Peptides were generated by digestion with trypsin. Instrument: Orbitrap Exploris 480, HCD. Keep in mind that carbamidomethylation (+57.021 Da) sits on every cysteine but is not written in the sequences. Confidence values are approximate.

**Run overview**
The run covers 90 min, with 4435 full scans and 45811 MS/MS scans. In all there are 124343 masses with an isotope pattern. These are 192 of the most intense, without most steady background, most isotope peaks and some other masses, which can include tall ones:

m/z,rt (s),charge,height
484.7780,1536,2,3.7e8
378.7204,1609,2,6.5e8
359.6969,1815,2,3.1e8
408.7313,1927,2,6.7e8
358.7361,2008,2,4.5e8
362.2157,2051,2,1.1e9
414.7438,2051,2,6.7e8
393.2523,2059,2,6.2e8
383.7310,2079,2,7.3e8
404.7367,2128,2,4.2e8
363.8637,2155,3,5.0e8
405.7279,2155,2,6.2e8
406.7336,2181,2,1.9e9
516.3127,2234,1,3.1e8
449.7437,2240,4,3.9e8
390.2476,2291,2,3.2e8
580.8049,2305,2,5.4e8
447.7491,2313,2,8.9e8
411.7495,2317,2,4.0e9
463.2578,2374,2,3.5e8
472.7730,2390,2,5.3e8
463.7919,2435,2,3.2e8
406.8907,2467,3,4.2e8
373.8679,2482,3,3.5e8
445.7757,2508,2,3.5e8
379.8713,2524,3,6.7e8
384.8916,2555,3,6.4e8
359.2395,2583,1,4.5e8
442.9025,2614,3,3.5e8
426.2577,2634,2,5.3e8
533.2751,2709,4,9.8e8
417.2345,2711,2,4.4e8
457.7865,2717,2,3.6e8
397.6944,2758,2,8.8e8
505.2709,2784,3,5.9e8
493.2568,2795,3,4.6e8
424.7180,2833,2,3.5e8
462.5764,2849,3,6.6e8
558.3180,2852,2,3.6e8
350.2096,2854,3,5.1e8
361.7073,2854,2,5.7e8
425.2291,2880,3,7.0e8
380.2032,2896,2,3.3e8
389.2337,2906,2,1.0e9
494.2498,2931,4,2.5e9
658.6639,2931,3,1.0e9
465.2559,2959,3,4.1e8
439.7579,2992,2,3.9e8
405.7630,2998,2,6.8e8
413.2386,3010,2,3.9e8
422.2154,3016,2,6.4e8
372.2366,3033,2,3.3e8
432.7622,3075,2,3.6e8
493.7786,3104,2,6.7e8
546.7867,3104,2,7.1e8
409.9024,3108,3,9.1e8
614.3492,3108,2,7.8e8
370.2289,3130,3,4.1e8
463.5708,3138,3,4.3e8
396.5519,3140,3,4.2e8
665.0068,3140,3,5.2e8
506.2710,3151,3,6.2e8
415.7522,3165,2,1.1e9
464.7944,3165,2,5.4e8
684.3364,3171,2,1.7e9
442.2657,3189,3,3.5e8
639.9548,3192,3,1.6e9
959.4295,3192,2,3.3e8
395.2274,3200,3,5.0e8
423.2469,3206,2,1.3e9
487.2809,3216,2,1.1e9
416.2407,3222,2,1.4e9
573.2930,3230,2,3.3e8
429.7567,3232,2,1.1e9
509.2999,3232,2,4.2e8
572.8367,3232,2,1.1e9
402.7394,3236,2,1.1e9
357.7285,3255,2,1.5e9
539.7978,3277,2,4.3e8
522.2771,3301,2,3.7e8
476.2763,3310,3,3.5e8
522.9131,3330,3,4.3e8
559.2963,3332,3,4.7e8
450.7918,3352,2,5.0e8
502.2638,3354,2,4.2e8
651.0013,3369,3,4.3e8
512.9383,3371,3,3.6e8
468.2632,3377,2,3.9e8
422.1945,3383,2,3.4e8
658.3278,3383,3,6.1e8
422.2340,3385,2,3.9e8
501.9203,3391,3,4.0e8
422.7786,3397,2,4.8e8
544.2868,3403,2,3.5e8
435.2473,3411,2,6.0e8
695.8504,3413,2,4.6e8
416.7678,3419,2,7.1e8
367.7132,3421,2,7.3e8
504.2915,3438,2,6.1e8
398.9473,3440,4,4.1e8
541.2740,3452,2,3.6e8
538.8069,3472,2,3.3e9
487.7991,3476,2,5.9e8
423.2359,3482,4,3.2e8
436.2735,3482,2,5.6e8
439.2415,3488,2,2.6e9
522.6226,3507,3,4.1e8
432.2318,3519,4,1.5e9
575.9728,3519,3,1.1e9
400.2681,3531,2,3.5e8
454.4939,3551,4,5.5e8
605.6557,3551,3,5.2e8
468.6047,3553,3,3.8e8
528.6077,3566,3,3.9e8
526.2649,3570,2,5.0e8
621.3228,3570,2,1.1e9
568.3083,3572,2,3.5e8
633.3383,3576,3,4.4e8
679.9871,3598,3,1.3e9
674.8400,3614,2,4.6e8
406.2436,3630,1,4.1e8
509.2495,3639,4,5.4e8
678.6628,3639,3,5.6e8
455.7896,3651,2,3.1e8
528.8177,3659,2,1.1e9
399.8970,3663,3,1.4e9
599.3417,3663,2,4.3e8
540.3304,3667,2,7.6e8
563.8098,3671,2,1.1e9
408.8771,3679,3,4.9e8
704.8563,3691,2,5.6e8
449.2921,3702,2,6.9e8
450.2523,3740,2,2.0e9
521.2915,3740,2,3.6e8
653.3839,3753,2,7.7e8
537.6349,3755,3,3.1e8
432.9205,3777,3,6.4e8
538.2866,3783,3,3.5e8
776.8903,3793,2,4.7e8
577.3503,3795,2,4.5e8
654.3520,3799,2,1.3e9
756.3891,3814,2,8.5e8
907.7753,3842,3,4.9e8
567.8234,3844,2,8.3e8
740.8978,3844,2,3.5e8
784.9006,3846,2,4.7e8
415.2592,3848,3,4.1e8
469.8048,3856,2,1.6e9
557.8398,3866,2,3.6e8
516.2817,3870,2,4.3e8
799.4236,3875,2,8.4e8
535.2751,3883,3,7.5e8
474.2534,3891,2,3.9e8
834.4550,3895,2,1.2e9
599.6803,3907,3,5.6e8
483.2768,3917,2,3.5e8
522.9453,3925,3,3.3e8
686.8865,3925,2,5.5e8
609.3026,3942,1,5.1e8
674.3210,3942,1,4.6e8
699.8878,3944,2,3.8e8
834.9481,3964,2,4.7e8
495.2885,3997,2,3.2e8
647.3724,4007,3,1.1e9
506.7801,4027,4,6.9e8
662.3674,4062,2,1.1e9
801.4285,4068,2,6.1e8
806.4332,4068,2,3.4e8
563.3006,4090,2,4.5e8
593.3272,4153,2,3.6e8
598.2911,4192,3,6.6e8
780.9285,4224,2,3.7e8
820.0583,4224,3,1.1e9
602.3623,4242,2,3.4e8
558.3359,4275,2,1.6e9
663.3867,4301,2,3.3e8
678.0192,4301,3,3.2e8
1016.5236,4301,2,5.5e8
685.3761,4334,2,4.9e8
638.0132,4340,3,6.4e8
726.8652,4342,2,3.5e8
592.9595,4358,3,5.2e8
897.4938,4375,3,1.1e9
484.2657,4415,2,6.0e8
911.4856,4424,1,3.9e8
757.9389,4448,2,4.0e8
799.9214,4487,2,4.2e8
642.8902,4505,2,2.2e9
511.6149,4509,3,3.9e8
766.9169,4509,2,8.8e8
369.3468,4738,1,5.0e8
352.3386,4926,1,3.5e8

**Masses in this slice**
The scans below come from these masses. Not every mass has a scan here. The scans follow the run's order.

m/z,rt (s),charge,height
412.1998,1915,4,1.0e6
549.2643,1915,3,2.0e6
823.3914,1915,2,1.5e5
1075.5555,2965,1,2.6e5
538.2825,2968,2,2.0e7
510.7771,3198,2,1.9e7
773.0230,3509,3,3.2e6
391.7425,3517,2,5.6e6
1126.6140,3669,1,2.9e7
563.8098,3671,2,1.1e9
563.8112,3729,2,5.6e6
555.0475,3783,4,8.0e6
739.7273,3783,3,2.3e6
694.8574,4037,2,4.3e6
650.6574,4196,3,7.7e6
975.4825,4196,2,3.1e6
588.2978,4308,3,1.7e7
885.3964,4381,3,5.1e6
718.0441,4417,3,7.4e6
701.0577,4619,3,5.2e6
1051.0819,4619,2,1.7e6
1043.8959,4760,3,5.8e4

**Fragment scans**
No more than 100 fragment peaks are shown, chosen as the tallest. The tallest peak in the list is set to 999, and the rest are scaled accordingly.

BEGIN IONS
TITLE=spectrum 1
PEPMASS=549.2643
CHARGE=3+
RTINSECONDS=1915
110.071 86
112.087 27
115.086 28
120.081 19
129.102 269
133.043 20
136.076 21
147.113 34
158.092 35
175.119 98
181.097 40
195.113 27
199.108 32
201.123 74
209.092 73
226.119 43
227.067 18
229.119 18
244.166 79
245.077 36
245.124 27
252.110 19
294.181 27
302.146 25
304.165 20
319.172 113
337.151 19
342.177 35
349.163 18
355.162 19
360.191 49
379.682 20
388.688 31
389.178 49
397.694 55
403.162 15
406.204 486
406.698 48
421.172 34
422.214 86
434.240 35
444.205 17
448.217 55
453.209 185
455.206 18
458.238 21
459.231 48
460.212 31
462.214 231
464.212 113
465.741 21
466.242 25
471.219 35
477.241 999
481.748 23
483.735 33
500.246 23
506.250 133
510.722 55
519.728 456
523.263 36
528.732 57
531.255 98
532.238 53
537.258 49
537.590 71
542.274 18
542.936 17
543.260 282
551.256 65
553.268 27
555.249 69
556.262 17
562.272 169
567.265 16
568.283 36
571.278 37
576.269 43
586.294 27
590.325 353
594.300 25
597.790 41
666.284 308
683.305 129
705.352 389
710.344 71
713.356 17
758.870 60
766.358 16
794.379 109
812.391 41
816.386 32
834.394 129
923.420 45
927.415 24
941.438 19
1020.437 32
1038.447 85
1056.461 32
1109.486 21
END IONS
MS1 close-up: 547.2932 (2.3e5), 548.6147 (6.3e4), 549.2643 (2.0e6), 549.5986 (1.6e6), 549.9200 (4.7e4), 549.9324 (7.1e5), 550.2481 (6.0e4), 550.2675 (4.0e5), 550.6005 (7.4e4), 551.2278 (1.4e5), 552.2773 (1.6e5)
Rank 1: EPGREDKEDIASGSR (prob. 99%)
Identified fragments: imm. R-NH3 = 112.087, y1-NH3 = 158.092, y1 = 175.119, a2 = 199.108, internal-DI-CO = 201.123, b2-H2O = 209.092, internal-ED-H2O = 227.067, internal-DI = 229.119, internal-ED = 245.077, y2-NH3 = 245.124, y3-NH3 = 302.146, y3 = 319.172, y4-NH3 = 389.178, b7-H2O++ = 397.694, y4 = 406.204, b7++ = 406.698, b4-H2O = 422.214, y5-H2O = 459.231, y5-NH3 = 460.212, b8-H2O++ = 462.214, b8++ = 471.219, y5 = 477.241, y9++ = 481.748, y14+++ = 506.250, b9-H2O++ = 519.728, b9++ = 528.732, prec-H2O+++ = 543.260, b5-H2O = 551.256, internal-PGRED = 555.249, b10-H2O++ = 576.269, y6 = 590.325, b6-H2O = 666.284, y7 = 705.352, y13++ = 710.344, y14++ = 758.870, b7-H2O = 794.379, b7 = 812.391, y8-H2O = 816.386, y8 = 834.394, b8-H2O = 923.420, b8 = 941.438, b9-H2O = 1038.447, b9 = 1056.461

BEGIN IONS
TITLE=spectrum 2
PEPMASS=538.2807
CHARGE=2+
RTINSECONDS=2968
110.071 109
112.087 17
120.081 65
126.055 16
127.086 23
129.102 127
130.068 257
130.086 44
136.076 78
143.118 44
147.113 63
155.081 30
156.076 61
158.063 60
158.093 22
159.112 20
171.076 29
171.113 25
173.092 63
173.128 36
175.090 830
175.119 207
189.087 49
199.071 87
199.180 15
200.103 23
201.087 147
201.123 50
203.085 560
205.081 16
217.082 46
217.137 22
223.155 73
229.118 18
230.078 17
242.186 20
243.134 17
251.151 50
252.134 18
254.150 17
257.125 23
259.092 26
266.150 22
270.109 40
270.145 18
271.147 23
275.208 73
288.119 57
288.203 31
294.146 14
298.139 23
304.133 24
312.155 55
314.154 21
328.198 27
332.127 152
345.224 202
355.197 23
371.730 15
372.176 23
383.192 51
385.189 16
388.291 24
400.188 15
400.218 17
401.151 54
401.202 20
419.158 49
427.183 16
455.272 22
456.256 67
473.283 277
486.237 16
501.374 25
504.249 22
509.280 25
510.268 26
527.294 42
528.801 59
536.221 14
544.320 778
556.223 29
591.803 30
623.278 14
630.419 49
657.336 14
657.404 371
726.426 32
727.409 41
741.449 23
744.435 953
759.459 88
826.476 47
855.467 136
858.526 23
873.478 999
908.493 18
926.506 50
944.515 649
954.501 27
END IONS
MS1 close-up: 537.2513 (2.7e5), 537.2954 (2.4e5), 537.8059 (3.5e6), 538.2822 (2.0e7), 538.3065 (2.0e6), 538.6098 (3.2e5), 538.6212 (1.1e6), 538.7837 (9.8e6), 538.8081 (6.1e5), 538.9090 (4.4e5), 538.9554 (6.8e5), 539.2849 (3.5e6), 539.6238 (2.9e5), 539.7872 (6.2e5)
Rank 1: MAESLAQGIR (prob. 99%)
Identified fragments: imm. R-NH3 = 112.087, internal-GI-CO = 143.118, y1-NH3 = 158.093, internal-GI = 171.113, internal-AE-CO = 173.092, internal-SL-CO = 173.128, a2 = 175.090, y1 = 175.119, internal-AQ = 200.103, internal-AE = 201.087, internal-SL = 201.123, b2 = 203.085, internal-AQG = 257.125, internal-AES-H2O = 270.109, internal-AES = 288.119, y2 = 288.203, a3 = 304.133, y3-NH3 = 328.198, b3 = 332.127, y3 = 345.224, internal-SLAQ = 400.218, b4-H2O = 401.151, internal-AESL = 401.202, b4 = 419.158, y4-H2O = 455.272, y4-NH3 = 456.256, y4 = 473.283, y5-NH3 = 527.294, y5 = 544.320, y6 = 657.404, y7-H2O = 726.426, y7-NH3 = 727.409, y7 = 744.435, y8-H2O = 855.467, y8 = 873.478, y9-H2O = 926.506, y9 = 944.515
Apparently also in the isolation window: ESVEELIKK/2 at m/z 537.81, with y1 = 147.113, b2 = 217.082, y2 = 275.208, y3 = 388.291, y4 = 501.374, y5 = 630.419, y6 = 759.459, y7 = 858.526

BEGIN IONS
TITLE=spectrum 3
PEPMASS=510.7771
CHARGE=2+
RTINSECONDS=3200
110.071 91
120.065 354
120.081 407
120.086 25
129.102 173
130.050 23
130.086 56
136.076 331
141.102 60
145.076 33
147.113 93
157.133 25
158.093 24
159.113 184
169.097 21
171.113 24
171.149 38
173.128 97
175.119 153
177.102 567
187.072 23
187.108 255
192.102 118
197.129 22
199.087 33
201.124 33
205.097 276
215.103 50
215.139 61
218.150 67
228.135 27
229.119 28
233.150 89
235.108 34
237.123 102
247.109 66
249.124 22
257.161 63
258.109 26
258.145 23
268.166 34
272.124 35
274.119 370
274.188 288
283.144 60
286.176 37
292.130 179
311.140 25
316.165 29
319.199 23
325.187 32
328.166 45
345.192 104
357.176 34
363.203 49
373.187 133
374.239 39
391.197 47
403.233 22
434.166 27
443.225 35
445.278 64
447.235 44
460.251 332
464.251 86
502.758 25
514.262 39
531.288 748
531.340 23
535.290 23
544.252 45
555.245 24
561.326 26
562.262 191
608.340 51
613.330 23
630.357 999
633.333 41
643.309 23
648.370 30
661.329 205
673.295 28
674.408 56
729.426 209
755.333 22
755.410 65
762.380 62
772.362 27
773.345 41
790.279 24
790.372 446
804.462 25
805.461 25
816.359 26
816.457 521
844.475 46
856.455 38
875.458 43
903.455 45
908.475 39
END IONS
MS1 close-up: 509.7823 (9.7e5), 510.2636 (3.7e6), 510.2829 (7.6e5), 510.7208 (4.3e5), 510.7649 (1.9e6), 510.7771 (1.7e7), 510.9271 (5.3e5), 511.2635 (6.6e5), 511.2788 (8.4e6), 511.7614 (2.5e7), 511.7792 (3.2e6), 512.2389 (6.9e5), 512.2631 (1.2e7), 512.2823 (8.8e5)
Rank 1: GFSVVAGEVR (prob. 99%)
Identified fragments: imm. F = 120.081, y1-NH3 = 158.093, internal-SV-CO = 159.113, internal-SV-H2O = 169.097, internal-VA = 171.113, y1 = 175.119, a2 = 177.102, internal-GE = 187.072, internal-SV = 187.108, internal-EV-CO = 201.124, b2 = 205.097, internal-VAG = 228.135, internal-EV = 229.119, internal-FS = 235.108, y2-NH3 = 257.161, internal-AGE = 258.109, internal-SVV-H2O = 268.166, b3-H2O = 274.119, y2 = 274.188, internal-SVV = 286.176, b3 = 292.130, internal-VAGE = 357.176, a4 = 363.203, b4-H2O = 373.187, b4 = 391.197, y3 = 403.233, y4-NH3 = 443.225, y4 = 460.251, y5-NH3 = 514.262, y5 = 531.288, y6-NH3 = 613.330, y6 = 630.357, y7 = 729.426, y8 = 816.457
Apparently also in the isolation window: YTFYAGVAK/2 at m/z 510.26, with y1 = 147.113, y2 = 218.150, y4 = 374.239, y5 = 445.278, y6 = 608.340, y7 = 755.410, y8 = 856.455

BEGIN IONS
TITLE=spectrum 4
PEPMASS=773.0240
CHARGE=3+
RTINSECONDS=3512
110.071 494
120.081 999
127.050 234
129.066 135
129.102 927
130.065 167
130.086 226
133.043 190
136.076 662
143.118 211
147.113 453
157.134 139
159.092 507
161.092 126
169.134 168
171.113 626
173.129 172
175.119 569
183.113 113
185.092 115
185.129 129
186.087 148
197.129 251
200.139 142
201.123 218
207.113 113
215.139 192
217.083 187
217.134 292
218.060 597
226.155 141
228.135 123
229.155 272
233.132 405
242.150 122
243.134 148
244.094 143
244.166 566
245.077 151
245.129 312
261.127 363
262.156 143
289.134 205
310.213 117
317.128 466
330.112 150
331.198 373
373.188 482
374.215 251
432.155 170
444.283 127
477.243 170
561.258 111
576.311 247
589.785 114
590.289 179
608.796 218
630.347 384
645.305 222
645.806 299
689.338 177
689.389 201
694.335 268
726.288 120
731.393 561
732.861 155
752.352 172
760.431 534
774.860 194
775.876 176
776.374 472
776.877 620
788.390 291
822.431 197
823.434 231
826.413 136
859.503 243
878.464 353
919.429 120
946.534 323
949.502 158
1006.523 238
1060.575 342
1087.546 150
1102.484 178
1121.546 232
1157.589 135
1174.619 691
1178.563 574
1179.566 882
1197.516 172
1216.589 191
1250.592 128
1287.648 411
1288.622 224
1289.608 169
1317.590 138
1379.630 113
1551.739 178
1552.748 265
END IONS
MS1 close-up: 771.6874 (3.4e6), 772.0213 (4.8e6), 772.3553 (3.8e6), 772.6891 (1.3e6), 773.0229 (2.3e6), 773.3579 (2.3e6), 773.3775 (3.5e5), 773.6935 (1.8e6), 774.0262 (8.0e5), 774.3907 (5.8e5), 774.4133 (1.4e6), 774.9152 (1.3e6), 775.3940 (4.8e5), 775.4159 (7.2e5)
Rank 1: LGAQNMHWEEN[Deamidated]GAFTGEISPK (prob. 99%)
Identified fragments: imm. H = 110.071, imm. F = 120.081, y1-H2O = 129.102, y1-NH3 = 130.086, a2 = 143.118, y1 = 147.113, imm. W = 159.092, b2 = 171.113, y2-H2O = 226.155, b3 = 242.150, internal-N[Deamidated]GA = 244.094, y2 = 244.166, y3 = 331.198, y4 = 444.283, y6 = 630.347, y7 = 731.393, b7 = 752.352, y8 = 878.464, y9 = 949.502, y10 = 1006.523, y20++ = 1102.484, y11 = 1121.546, y12 = 1250.592, y13 = 1379.630

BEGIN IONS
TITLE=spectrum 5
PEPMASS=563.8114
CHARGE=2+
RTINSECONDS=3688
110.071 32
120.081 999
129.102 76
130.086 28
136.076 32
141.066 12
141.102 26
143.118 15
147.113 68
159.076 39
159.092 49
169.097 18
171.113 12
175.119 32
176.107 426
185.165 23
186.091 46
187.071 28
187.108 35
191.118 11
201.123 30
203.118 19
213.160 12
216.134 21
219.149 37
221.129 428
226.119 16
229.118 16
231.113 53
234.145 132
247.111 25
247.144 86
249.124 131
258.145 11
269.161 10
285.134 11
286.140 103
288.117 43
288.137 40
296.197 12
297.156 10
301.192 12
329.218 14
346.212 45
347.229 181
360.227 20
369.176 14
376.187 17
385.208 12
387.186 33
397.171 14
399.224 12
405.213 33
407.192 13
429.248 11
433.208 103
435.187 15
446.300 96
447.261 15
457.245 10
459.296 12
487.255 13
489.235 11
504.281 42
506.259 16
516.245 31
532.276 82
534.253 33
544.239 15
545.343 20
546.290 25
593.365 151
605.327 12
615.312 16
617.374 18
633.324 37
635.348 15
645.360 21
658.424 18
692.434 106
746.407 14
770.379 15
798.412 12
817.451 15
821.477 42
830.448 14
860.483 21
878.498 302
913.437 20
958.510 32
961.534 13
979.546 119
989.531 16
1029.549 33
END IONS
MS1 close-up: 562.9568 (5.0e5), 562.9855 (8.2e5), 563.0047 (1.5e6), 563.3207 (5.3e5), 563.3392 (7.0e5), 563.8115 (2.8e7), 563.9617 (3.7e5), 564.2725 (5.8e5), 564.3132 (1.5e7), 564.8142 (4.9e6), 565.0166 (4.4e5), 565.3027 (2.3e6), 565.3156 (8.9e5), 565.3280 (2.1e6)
Rank 1: FTGEVFVLSK (prob. 99%)
Identified fragments: imm. F = 120.081, y1-H2O = 129.102, y1-NH3 = 130.086, internal-TG-H2O = 141.066, y1 = 147.113, internal-TG = 159.076, internal-VL-CO = 185.165, internal-GE = 187.071, internal-LS = 201.123, internal-VL = 213.160, y2-H2O = 216.134, internal-VF-CO = 219.149, a2 = 221.129, internal-EV = 229.118, b2-H2O = 231.113, y2 = 234.145, internal-VF = 247.144, b2 = 249.124, internal-GEV = 286.140, internal-TGE = 288.117, b3-H2O = 288.137, y3-H2O = 329.218, internal-VFV = 346.212, y3 = 347.229, internal-FVL = 360.227, internal-EVF = 376.187, internal-TGEV = 387.186, a4 = 407.192, internal-GEVF = 433.208, b4 = 435.187, y4 = 446.300, internal-FVLS = 447.261, internal-VFVL = 459.296, a5 = 506.259, b5-H2O = 516.245, b5 = 534.253, y5 = 593.365, y6 = 692.434, y7 = 821.477, y8-H2O = 860.483, y8 = 878.498, y9-H2O = 961.534, y9 = 979.546

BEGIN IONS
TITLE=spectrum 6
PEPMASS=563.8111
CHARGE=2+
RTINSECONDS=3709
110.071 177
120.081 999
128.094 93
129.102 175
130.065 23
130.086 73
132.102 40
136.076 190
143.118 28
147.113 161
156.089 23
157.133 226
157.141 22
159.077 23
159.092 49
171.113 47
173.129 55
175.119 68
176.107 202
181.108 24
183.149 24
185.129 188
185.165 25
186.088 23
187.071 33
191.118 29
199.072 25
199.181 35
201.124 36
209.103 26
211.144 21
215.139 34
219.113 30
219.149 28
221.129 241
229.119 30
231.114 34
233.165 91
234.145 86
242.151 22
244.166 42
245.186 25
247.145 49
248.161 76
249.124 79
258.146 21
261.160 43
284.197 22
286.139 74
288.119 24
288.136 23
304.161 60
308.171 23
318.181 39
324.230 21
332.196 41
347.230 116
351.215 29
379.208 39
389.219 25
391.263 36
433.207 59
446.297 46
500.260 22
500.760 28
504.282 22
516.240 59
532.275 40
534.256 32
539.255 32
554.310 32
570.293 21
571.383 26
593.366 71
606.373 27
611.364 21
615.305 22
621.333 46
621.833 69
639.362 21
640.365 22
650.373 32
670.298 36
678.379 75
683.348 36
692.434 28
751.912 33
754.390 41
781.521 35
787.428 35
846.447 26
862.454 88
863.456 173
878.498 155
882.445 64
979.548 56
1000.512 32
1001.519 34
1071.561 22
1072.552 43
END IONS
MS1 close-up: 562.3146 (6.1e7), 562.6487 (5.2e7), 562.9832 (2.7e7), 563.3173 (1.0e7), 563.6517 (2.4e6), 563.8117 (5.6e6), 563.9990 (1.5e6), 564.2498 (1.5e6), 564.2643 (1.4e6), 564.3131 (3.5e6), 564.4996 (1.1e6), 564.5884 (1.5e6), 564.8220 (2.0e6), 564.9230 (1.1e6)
The same precursor as scan 5 and at about the same time. Shared peaks include that scan's y1, y2, y3, y4, y5, y6, y8 and y9.
Rank 1: FTGEVFVLSK (prob. 99%)
Identified fragments: imm. F = 120.081, y1-H2O = 129.102, y1-NH3 = 130.086, y1 = 147.113, a2 = 221.129, b2-H2O = 231.114, y2 = 234.145, b2 = 249.124, internal-GEV = 286.139, internal-TGE = 288.119, b3-H2O = 288.136, y3 = 347.230, internal-GEVF = 433.207, y4 = 446.297, b5-H2O = 516.240, b5 = 534.256, y5 = 593.366, y6 = 692.434, y8 = 878.498, y9 = 979.548

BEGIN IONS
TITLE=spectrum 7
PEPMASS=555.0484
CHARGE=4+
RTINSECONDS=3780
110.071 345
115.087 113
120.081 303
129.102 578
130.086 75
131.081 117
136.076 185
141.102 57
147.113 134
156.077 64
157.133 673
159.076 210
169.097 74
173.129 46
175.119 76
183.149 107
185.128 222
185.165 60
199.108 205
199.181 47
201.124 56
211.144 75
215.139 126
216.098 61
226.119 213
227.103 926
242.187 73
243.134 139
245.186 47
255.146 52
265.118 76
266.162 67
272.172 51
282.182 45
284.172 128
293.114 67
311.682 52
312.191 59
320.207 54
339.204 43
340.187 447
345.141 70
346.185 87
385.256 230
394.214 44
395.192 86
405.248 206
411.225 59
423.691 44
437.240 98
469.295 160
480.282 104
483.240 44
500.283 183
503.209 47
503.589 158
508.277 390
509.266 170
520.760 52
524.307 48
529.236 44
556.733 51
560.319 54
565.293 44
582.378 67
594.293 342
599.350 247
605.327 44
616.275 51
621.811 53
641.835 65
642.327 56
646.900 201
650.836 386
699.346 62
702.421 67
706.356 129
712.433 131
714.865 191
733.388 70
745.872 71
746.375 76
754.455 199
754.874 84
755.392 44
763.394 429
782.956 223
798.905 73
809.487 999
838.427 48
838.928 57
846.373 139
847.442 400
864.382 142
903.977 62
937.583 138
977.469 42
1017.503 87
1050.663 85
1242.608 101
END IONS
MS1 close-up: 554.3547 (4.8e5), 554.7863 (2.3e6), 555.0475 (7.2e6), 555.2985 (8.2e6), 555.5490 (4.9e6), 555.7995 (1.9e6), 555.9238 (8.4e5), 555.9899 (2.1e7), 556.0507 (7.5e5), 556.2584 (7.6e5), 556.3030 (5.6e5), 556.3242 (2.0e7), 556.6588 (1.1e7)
Rank 1: ALPEIPAPQIFVRDEEQHK (prob. 99%)
Identified fragments: imm. H = 110.071, imm. F = 120.081, y1-H2O = 129.102, y1-NH3 = 130.086, y1 = 147.113, a2 = 157.133, b2 = 185.128, y2-H2O = 266.162, b3 = 282.182, y2 = 284.172, internal-PQI = 339.204, internal-LPE = 340.187, b4 = 411.225, internal-PEIP = 437.240, internal-PEIPA = 508.277, y12+++ = 509.266, y8++ = 520.760, b5 = 524.307, y14+++ = 565.293, y9++ = 594.293, internal-PEIPAP = 605.327, y10-H2O++ = 641.835, y10-NH3++ = 642.327, y10++ = 650.836, y11-NH3++ = 706.356, y11++ = 714.865, y12-NH3++ = 754.874, y12++ = 763.394, y13++ = 798.905, y14-H2O++ = 838.427, y14-NH3++ = 838.928, y14++ = 847.442, y15++ = 903.977

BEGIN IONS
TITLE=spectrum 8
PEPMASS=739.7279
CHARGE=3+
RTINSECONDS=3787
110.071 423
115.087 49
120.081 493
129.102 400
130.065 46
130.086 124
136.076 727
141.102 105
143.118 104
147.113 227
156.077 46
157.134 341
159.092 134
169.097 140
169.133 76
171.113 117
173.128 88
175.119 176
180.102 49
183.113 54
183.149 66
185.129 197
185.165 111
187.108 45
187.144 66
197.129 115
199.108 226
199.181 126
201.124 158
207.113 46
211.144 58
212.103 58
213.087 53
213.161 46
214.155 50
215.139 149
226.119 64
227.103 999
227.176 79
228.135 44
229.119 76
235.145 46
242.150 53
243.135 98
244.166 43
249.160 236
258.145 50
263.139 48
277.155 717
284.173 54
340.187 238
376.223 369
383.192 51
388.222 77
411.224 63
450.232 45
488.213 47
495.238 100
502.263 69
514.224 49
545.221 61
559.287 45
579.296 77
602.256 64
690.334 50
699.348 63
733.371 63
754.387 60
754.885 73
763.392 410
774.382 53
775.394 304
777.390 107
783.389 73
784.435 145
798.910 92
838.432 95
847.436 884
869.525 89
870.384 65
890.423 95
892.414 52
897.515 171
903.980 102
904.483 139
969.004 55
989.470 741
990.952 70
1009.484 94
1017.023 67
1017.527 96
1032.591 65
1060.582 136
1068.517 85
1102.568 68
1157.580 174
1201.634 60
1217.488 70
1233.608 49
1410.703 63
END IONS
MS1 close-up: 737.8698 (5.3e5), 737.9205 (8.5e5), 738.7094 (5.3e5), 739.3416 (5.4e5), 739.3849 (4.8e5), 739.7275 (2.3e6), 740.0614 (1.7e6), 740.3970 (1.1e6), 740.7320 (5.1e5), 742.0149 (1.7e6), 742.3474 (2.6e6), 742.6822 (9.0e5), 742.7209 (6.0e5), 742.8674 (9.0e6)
Same neutral mass as scan 7, in a different charge state and at about the same time. Shared peaks include that scan's b2, b4, y1, y2, y12++, y13++, y14++ and y15++.
Rank 1: ALPEIPAPQIFVRDEEQHK (prob. 90%)
Identified fragments: imm. H = 110.071, imm. F = 120.081, y1-H2O = 129.102, y1-NH3 = 130.086, y1 = 147.113, a2 = 157.134, b2 = 185.129, y2 = 284.173, internal-LPE = 340.187, b4 = 411.224, y12-H2O++ = 754.387, y12-NH3++ = 754.885, y12++ = 763.392, y13++ = 798.910, y14-H2O++ = 838.432, y14++ = 847.436, y15++ = 903.980, y15++ iso1 = 904.483, y17++ = 1017.023, y17++ iso1 = 1017.527, y11-H2O = 1410.703

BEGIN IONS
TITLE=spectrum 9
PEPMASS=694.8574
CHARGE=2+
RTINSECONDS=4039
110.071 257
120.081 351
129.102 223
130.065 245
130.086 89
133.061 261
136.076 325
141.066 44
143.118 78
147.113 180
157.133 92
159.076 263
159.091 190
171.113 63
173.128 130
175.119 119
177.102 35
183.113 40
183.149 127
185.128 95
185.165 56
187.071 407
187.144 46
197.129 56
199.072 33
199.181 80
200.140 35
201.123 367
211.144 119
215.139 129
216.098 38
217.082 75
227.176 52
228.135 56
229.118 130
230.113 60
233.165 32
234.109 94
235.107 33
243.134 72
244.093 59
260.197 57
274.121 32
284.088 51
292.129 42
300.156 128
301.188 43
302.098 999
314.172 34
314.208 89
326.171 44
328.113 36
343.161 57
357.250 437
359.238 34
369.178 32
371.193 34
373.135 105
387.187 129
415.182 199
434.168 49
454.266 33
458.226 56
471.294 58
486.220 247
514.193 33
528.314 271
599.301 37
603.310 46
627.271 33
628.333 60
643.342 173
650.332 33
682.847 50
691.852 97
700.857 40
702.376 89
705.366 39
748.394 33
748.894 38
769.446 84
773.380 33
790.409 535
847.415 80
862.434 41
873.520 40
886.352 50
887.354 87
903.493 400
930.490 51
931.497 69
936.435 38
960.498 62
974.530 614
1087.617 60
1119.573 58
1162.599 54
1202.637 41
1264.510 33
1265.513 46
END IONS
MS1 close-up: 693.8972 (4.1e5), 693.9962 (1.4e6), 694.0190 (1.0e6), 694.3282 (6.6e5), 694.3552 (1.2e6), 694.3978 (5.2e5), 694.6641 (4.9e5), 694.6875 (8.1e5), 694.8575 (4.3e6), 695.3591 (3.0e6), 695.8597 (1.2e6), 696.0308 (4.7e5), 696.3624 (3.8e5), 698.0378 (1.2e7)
Rank 1: DADIAIFDGNPLK (prob. 99%)
Identified fragments: imm. F = 120.081, y1-H2O = 129.102, y1-NH3 = 130.086, y1 = 147.113, internal-IA-CO = 157.133, a2 = 159.076, internal-PL-CO = 183.149, internal-IA = 185.128, b2 = 187.071, internal-DI-CO = 201.123, internal-PL = 211.144, internal-DI = 229.118, y2 = 260.197, b3-H2O = 284.088, internal-ADI = 300.156, b3 = 302.098, y3 = 357.250, internal-ADIA = 371.193, a4 = 387.187, b4 = 415.182, internal-FDGN = 434.168, y4-NH3 = 454.266, a5 = 458.226, y4 = 471.294, b5 = 486.220, y5 = 528.314, b6 = 599.301, y12-H2O++ = 628.333, y6 = 643.342, y7-NH3 = 773.380, y7 = 790.409, y8 = 903.493, y9 = 974.530, y10 = 1087.617, y11 = 1202.637
Apparently also in the isolation window: RYYGGCEYVDIVEDLAR/3 at m/z 693.33, with y1 = 175.119, y3 = 359.238, y5 = 603.310, y6 = 702.376, b7 = 886.352, y8 = 930.490

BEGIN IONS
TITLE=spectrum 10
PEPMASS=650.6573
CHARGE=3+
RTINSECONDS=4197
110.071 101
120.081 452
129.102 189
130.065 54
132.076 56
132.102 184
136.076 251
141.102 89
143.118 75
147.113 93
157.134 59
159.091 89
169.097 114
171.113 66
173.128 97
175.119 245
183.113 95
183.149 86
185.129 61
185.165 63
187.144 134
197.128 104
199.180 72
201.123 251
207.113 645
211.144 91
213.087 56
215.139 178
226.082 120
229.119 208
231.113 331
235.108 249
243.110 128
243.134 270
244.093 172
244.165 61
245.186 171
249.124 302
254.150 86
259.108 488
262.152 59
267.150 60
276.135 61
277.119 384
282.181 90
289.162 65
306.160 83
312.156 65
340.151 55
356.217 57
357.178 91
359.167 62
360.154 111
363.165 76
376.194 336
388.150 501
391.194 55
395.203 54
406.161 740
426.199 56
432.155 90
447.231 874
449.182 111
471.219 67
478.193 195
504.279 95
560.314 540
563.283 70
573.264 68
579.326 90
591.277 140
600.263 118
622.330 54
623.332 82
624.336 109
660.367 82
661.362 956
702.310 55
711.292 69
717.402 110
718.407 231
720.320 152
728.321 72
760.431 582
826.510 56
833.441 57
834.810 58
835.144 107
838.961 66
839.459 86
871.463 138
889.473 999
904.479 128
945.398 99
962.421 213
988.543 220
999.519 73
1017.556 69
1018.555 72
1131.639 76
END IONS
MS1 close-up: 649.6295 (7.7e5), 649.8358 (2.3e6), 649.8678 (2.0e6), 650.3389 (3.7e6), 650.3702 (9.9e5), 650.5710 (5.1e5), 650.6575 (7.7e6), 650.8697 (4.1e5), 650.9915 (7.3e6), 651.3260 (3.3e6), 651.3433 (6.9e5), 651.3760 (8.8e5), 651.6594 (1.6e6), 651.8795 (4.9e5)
Rank 1: SFQDLENQVEVTLASNR (prob. 99%)
Identified fragments: imm. F = 120.081, internal-LA-CO = 157.134, internal-VT-CO = 173.128, y1 = 175.119, internal-VT-H2O = 183.113, internal-LA = 185.129, internal-TL-CO = 187.144, internal-TL-H2O = 197.128, internal-VT = 201.123, a2 = 207.113, internal-TL = 215.139, internal-DL = 229.119, b2 = 235.108, internal-NQ = 243.110, internal-LE = 243.134, internal-QD = 244.093, internal-FQ = 276.135, y2 = 289.162, internal-QDL = 357.178, y3-NH3 = 359.167, b3 = 363.165, y3 = 376.194, y4 = 447.231, internal-ENQV = 471.219, b4 = 478.193, y5 = 560.314, a5 = 563.283, b5-H2O = 573.264, b5 = 591.277, y6 = 661.362, b6-H2O = 702.310, b6 = 720.320, y7 = 760.431, y8-H2O = 871.463, y8 = 889.473, b8-NH3 = 945.398, b8 = 962.421, y9 = 988.543

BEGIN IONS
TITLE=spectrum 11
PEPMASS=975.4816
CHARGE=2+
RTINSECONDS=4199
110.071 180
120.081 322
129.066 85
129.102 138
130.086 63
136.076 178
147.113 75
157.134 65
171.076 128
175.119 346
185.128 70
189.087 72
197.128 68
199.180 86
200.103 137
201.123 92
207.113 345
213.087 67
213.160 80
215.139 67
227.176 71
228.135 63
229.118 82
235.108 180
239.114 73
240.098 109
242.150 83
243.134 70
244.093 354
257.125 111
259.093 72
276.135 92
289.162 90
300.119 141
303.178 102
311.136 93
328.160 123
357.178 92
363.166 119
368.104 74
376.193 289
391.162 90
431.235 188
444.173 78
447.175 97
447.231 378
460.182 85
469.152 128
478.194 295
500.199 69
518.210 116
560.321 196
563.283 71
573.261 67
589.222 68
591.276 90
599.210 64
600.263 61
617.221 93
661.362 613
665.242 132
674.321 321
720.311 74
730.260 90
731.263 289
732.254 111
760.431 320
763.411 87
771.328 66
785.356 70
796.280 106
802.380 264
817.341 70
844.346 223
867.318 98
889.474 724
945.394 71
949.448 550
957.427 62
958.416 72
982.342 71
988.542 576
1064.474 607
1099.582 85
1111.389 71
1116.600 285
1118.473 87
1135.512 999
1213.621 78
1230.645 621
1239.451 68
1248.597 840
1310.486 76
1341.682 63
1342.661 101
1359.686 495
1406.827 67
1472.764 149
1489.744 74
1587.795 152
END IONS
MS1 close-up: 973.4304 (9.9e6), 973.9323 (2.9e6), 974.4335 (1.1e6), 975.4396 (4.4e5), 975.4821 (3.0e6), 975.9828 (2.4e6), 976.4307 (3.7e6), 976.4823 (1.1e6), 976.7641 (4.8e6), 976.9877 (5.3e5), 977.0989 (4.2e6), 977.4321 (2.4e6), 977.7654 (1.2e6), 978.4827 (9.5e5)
Same neutral mass as scan 10, in a different charge state and at about the same time. Recurring here: that scan's y1, y2, y3, y4, y6, y7, y8 and y9.
Rank 1: SFQDLENQVEVTLASNR (prob. 99%)
Identified fragments: imm. F = 120.081, internal-LA-CO = 157.134, y1 = 175.119, internal-LA = 185.128, internal-TL-H2O = 197.128, internal-VT = 201.123, a2 = 207.113, internal-TL = 215.139, internal-QV = 228.135, internal-DL = 229.118, b2 = 235.108, internal-LE = 243.134, internal-QD = 244.093, internal-FQ = 276.135, y2 = 289.162, internal-QDL = 357.178, b3 = 363.166, y3 = 376.193, internal-FQD = 391.162, y4 = 447.231, b4-H2O = 460.182, b4 = 478.194, a5 = 563.283, b5-H2O = 573.261, b5 = 591.276, y6 = 661.362, y7 = 760.431, b7-NH3 = 817.341, y8 = 889.474, b8-NH3 = 945.394, y9 = 988.542, y10-NH3 = 1099.582, y10 = 1116.600, y11-NH3 = 1213.621, y11 = 1230.645, y12-H2O = 1341.682, y12-NH3 = 1342.661, y12 = 1359.686, y13 = 1472.764, y14 = 1587.795
Apparently also in the isolation window: STEEAM[Oxidation]MADEQAQQIIADFQNEQQR/3 at m/z 976.43, with b2 = 189.087, y2 = 303.178, y3 = 431.235, b4 = 447.175, b5 = 518.210, b6 = 665.242, y5 = 674.321, b7 = 796.280, y6 = 802.380, b8 = 867.318, y7 = 949.448, y8 = 1064.474, b10 = 1111.389, y9 = 1135.512, b11 = 1239.451, y10 = 1248.597, b12 = 1310.486, y12 = 1489.744

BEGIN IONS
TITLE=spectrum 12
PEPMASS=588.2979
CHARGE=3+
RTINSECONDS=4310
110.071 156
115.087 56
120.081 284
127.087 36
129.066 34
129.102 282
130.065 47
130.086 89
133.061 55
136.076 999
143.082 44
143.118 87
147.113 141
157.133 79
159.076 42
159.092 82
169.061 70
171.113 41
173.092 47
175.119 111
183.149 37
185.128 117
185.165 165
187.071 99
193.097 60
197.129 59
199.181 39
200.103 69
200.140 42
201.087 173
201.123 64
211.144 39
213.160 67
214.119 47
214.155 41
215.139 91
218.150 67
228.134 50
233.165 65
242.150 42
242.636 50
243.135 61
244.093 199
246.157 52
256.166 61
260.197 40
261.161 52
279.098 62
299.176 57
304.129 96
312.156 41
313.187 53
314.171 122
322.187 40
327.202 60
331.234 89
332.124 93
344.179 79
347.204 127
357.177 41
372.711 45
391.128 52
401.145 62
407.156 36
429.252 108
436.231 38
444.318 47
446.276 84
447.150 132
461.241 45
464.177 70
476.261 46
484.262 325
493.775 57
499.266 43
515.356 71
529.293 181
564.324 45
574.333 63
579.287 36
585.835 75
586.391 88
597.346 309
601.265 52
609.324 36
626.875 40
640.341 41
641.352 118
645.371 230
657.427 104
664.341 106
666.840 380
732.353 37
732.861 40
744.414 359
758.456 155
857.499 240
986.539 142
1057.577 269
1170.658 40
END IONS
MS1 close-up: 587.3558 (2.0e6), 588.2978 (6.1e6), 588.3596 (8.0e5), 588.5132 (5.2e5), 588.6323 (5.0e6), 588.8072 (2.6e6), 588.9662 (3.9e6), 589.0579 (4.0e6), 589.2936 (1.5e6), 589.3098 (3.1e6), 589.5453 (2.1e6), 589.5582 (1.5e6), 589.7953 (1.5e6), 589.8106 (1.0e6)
Rank 1: EGYDQIAELFLHTAR (prob. 99%)
Identified fragments: imm. H = 110.071, imm. F = 120.081, imm. Y = 136.076, internal-IA-CO = 157.133, a2 = 159.076, b2-H2O = 169.061, internal-TA = 173.092, y1 = 175.119, internal-IA = 185.128, b2 = 187.071, internal-AE = 201.087, internal-QI-CO = 214.155, internal-EL-CO = 215.139, internal-LF-CO = 233.165, internal-QI = 242.150, y4++ = 242.636, internal-EL = 243.135, internal-DQ = 244.093, y2 = 246.157, internal-LF = 261.161, internal-YD = 279.098, y5++ = 299.176, internal-QIA = 313.187, internal-IAE = 314.171, b3-H2O = 332.124, y3 = 347.204, internal-DQI = 357.177, y6++ = 372.711, internal-YDQ = 407.156, y7++ = 429.252, b4-H2O = 447.150, internal-AELF = 461.241, internal-GYDQ = 464.177, y4 = 484.262, y8++ = 493.775, internal-FLHT = 499.266, y9++ = 529.293, y10++ = 585.835, y5 = 597.346, y11-NH3++ = 641.352, y6 = 744.414, y7 = 857.499, y8 = 986.539, y9 = 1057.577, y10 = 1170.658

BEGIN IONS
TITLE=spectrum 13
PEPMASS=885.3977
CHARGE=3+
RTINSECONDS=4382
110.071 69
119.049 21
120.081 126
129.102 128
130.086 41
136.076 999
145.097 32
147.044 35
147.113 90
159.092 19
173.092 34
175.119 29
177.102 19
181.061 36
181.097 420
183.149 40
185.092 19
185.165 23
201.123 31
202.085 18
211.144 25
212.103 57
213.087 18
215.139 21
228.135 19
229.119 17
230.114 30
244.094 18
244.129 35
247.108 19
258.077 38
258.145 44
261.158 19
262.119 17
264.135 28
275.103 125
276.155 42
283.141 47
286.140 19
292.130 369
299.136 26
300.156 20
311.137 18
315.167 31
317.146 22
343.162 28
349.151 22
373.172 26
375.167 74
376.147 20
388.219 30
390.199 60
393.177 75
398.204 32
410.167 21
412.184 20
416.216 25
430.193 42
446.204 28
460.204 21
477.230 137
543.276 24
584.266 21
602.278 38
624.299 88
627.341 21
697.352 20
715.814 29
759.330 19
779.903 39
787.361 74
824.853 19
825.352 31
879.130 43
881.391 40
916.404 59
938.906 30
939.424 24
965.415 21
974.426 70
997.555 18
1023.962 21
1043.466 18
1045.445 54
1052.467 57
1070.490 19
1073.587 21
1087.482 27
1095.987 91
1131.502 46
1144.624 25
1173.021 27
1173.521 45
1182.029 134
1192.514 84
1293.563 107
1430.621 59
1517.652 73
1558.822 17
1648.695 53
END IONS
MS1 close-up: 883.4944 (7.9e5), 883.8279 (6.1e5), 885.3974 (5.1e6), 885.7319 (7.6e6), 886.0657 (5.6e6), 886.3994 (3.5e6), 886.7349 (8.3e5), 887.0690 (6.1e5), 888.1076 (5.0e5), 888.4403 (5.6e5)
Rank 1: YQTASGVADIMSHTFEEYFSNEK (prob. 99%)
Identified fragments: imm. H = 110.071, imm. F = 120.081, y1-H2O = 129.102, y1-NH3 = 130.086, imm. Y = 136.076, internal-TA-CO = 145.097, y1 = 147.113, internal-TA = 173.092, internal-DI-CO = 201.123, internal-GVA = 228.135, internal-DI = 229.119, y4-H2O++ = 230.114, internal-NE = 244.094, internal-SGV = 244.129, y2-H2O = 258.145, a2 = 264.135, b2-NH3 = 275.103, y2 = 276.155, internal-VAD = 286.140, b2 = 292.130, internal-ADI = 300.156, internal-YF = 311.137, internal-ASGV = 315.167, internal-TASG = 317.146, internal-GVAD = 343.162, internal-FSN = 349.151, y3-NH3 = 373.172, b3-H2O = 375.167, b3-NH3 = 376.147, y3 = 390.199, b3 = 393.177, b4-H2O = 446.204, y4-NH3 = 460.204, y4 = 477.230, y5 = 624.299, y11++ = 715.814, y12++ = 759.330, y6 = 787.361, y13++ = 824.853, y13++ iso1 = 825.352, y14++ = 881.391, y7 = 916.404, y15++ = 938.906, y16-H2O++ = 965.415, y16++ = 974.426, y17++ = 1023.962, y18-H2O++ = 1043.466, y8 = 1045.445, y18++ = 1052.467, y19-NH3++ = 1087.482, y19++ = 1095.987, y20++ = 1131.502, y21-H2O++ = 1173.021, y21-NH3++ = 1173.521, y21++ = 1182.029, y9 = 1192.514, y10 = 1293.563, y11 = 1430.621, y12 = 1517.652, y13 = 1648.695

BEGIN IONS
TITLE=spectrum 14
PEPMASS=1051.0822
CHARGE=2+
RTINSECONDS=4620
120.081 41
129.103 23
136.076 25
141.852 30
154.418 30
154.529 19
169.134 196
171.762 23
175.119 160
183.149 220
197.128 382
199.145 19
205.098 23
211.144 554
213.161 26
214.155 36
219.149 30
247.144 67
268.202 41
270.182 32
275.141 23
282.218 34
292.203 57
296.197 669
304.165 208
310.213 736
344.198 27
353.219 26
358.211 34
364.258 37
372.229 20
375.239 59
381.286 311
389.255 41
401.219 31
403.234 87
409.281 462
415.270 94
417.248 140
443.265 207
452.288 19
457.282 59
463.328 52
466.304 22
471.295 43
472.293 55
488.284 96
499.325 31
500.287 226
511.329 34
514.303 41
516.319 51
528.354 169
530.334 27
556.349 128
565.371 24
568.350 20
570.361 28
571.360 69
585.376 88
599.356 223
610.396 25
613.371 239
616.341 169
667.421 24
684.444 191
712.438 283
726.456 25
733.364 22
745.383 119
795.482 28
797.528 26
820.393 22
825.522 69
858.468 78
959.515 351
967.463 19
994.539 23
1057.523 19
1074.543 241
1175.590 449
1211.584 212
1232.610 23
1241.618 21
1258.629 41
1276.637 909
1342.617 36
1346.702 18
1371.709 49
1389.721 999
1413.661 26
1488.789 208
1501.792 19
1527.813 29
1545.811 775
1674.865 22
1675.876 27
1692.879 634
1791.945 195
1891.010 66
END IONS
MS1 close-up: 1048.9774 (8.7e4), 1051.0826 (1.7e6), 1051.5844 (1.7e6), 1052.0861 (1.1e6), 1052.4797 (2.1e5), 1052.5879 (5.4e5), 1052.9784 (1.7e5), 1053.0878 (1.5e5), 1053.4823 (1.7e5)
Rank 1: LPVVFGVLTTDTIEQAIER (prob. 99%)
Identified fragments: imm. F = 120.081, internal-PV-CO = 169.134, y1 = 175.119, a2 = 183.149, internal-PV = 197.128, internal-VV = 199.145, internal-FG = 205.098, b2 = 211.144, internal-VL = 213.161, internal-VF-CO = 219.149, internal-VF = 247.144, internal-GVL = 270.182, a3 = 282.218, b3-H2O = 292.203, internal-PVV = 296.197, y2 = 304.165, b3 = 310.213, a4 = 381.286, internal-VVFG = 403.234, b4 = 409.281, y3 = 417.248, internal-PVVF = 443.265, y4 = 488.284, internal-PVVFG = 500.287, a5 = 528.354, b5 = 556.349, a6 = 585.376, internal-PVVFGV = 599.356, b6 = 613.371, y5 = 616.341, a7 = 684.444, b7 = 712.438, y6 = 745.383, a8 = 797.528, b8 = 825.522, y7 = 858.468, y8 = 959.515, y18++ = 994.539, y9-NH3 = 1057.523, y9 = 1074.543, y10 = 1175.590, y11-H2O = 1258.629, y11 = 1276.637, y12-H2O = 1371.709, y12 = 1389.721, y13 = 1488.789, y14-H2O = 1527.813, y14 = 1545.811, y15-H2O = 1674.865, y15-H2O iso1 = 1675.876, y15 = 1692.879, y16 = 1791.945, y17 = 1891.010

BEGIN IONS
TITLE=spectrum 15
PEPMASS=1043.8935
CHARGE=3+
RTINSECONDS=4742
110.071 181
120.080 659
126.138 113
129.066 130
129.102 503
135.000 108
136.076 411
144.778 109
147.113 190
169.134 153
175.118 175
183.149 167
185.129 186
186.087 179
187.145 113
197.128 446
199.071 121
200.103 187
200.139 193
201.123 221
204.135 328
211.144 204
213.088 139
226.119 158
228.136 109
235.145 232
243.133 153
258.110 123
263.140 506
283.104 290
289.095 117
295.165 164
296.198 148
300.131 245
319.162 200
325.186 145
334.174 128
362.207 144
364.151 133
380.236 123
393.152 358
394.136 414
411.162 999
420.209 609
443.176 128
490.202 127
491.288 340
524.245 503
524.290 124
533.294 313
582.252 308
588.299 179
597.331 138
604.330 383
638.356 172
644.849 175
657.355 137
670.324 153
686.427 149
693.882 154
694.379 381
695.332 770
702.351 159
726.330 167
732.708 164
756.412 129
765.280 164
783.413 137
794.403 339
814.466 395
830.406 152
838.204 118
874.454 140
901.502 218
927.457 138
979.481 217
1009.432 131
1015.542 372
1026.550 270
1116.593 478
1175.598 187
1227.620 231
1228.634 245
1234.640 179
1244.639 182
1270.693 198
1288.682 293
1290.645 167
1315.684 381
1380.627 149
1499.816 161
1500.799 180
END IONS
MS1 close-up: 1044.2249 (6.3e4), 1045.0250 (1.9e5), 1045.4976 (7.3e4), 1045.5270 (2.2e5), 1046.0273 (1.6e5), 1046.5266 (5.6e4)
Rank 1: VYVGN[Deamidated]GLTLADALVGSVLAAQTNSPIALTDGK (prob. 90%)
Identified fragments: y1-H2O = 129.102, imm. Y = 136.076, y1 = 147.113, y2 = 204.135, a2 = 235.145, internal-ADA = 258.110, b2 = 263.140, y3 = 319.162, b3 = 362.207, y4 = 420.209, y5 = 533.294, y6 = 604.330, y8 = 814.466, y9 = 901.502, y10 = 1015.542, y11 = 1116.593, b12 = 1175.598, y12-NH3 = 1227.620, y12-NH3 iso1 = 1228.634, y12 = 1244.639, b13 = 1288.682, y13 = 1315.684, y15 = 1499.816

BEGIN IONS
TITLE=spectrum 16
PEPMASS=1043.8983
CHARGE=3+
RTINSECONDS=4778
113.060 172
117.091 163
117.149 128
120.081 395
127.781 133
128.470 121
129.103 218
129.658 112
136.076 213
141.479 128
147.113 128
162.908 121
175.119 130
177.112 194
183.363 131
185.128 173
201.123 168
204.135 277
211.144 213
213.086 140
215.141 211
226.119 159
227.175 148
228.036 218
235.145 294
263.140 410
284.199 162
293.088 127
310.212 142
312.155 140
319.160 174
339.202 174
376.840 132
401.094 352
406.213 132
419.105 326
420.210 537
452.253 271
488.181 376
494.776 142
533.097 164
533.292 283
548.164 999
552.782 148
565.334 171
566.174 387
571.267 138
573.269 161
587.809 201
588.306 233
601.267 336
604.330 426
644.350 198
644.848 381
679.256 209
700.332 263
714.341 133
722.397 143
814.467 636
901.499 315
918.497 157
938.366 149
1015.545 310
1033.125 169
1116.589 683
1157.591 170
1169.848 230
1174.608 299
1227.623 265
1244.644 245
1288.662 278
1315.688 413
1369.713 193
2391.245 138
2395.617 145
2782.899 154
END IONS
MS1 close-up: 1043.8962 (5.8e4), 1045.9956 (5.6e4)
Rank 1: VYVGNGLTLADALVGSVLAAQTNSPIALTDGK at M+1 (prob. 80%); or VYVGN[Deamidated]GLTLADALVGSVLAAQTNSPIALTDGK (prob. 10%)
The 1 Da shift has two readings: isotope or deamidation.
Identified fragments, taking the likeliest candidate: y1-H2O = 129.103, imm. Y = 136.076, y1 = 147.113, y2 = 204.135, a2 = 235.145, b2 = 263.140, internal-ALV = 284.199, y3 = 319.160, y4 = 420.210, y5 = 533.292, b6-NH3 = 573.269, y6 = 604.330, y8 = 814.467, y9 = 901.499, y10 = 1015.545, y11 = 1116.589, b12-NH3 = 1157.591, b12 = 1174.608, y12-NH3 = 1227.623, y12 = 1244.644, y13 = 1315.688

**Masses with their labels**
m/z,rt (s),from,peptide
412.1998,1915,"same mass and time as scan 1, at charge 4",EPGREDKEDIASGSR
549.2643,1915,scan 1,EPGREDKEDIASGSR
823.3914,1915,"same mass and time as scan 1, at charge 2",EPGREDKEDIASGSR
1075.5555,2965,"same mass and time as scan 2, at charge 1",MAESLAQGIR
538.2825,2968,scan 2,MAESLAQGIR
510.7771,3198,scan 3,GFSVVAGEVR
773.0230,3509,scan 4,LGAQNMHWEEN[Deamidated]GAFTGEISPK
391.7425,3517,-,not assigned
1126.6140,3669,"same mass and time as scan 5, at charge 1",FTGEVFVLSK
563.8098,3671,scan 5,FTGEVFVLSK
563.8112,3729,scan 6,FTGEVFVLSK
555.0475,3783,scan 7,ALPEIPAPQIFVRDEEQHK
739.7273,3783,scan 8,ALPEIPAPQIFVRDEEQHK
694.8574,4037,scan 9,DADIAIFDGNPLK
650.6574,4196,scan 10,SFQDLENQVEVTLASNR
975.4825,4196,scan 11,SFQDLENQVEVTLASNR
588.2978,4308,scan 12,EGYDQIAELFLHTAR
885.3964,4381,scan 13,YQTASGVADIMSHTFEEYFSNEK
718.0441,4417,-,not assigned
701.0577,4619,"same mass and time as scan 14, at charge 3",LPVVFGVLTTDTIEQAIER
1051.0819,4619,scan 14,LPVVFGVLTTDTIEQAIER
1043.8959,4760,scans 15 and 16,VYVGN[Deamidated]GLTLADALVGSVLAAQTNSPIALTDGK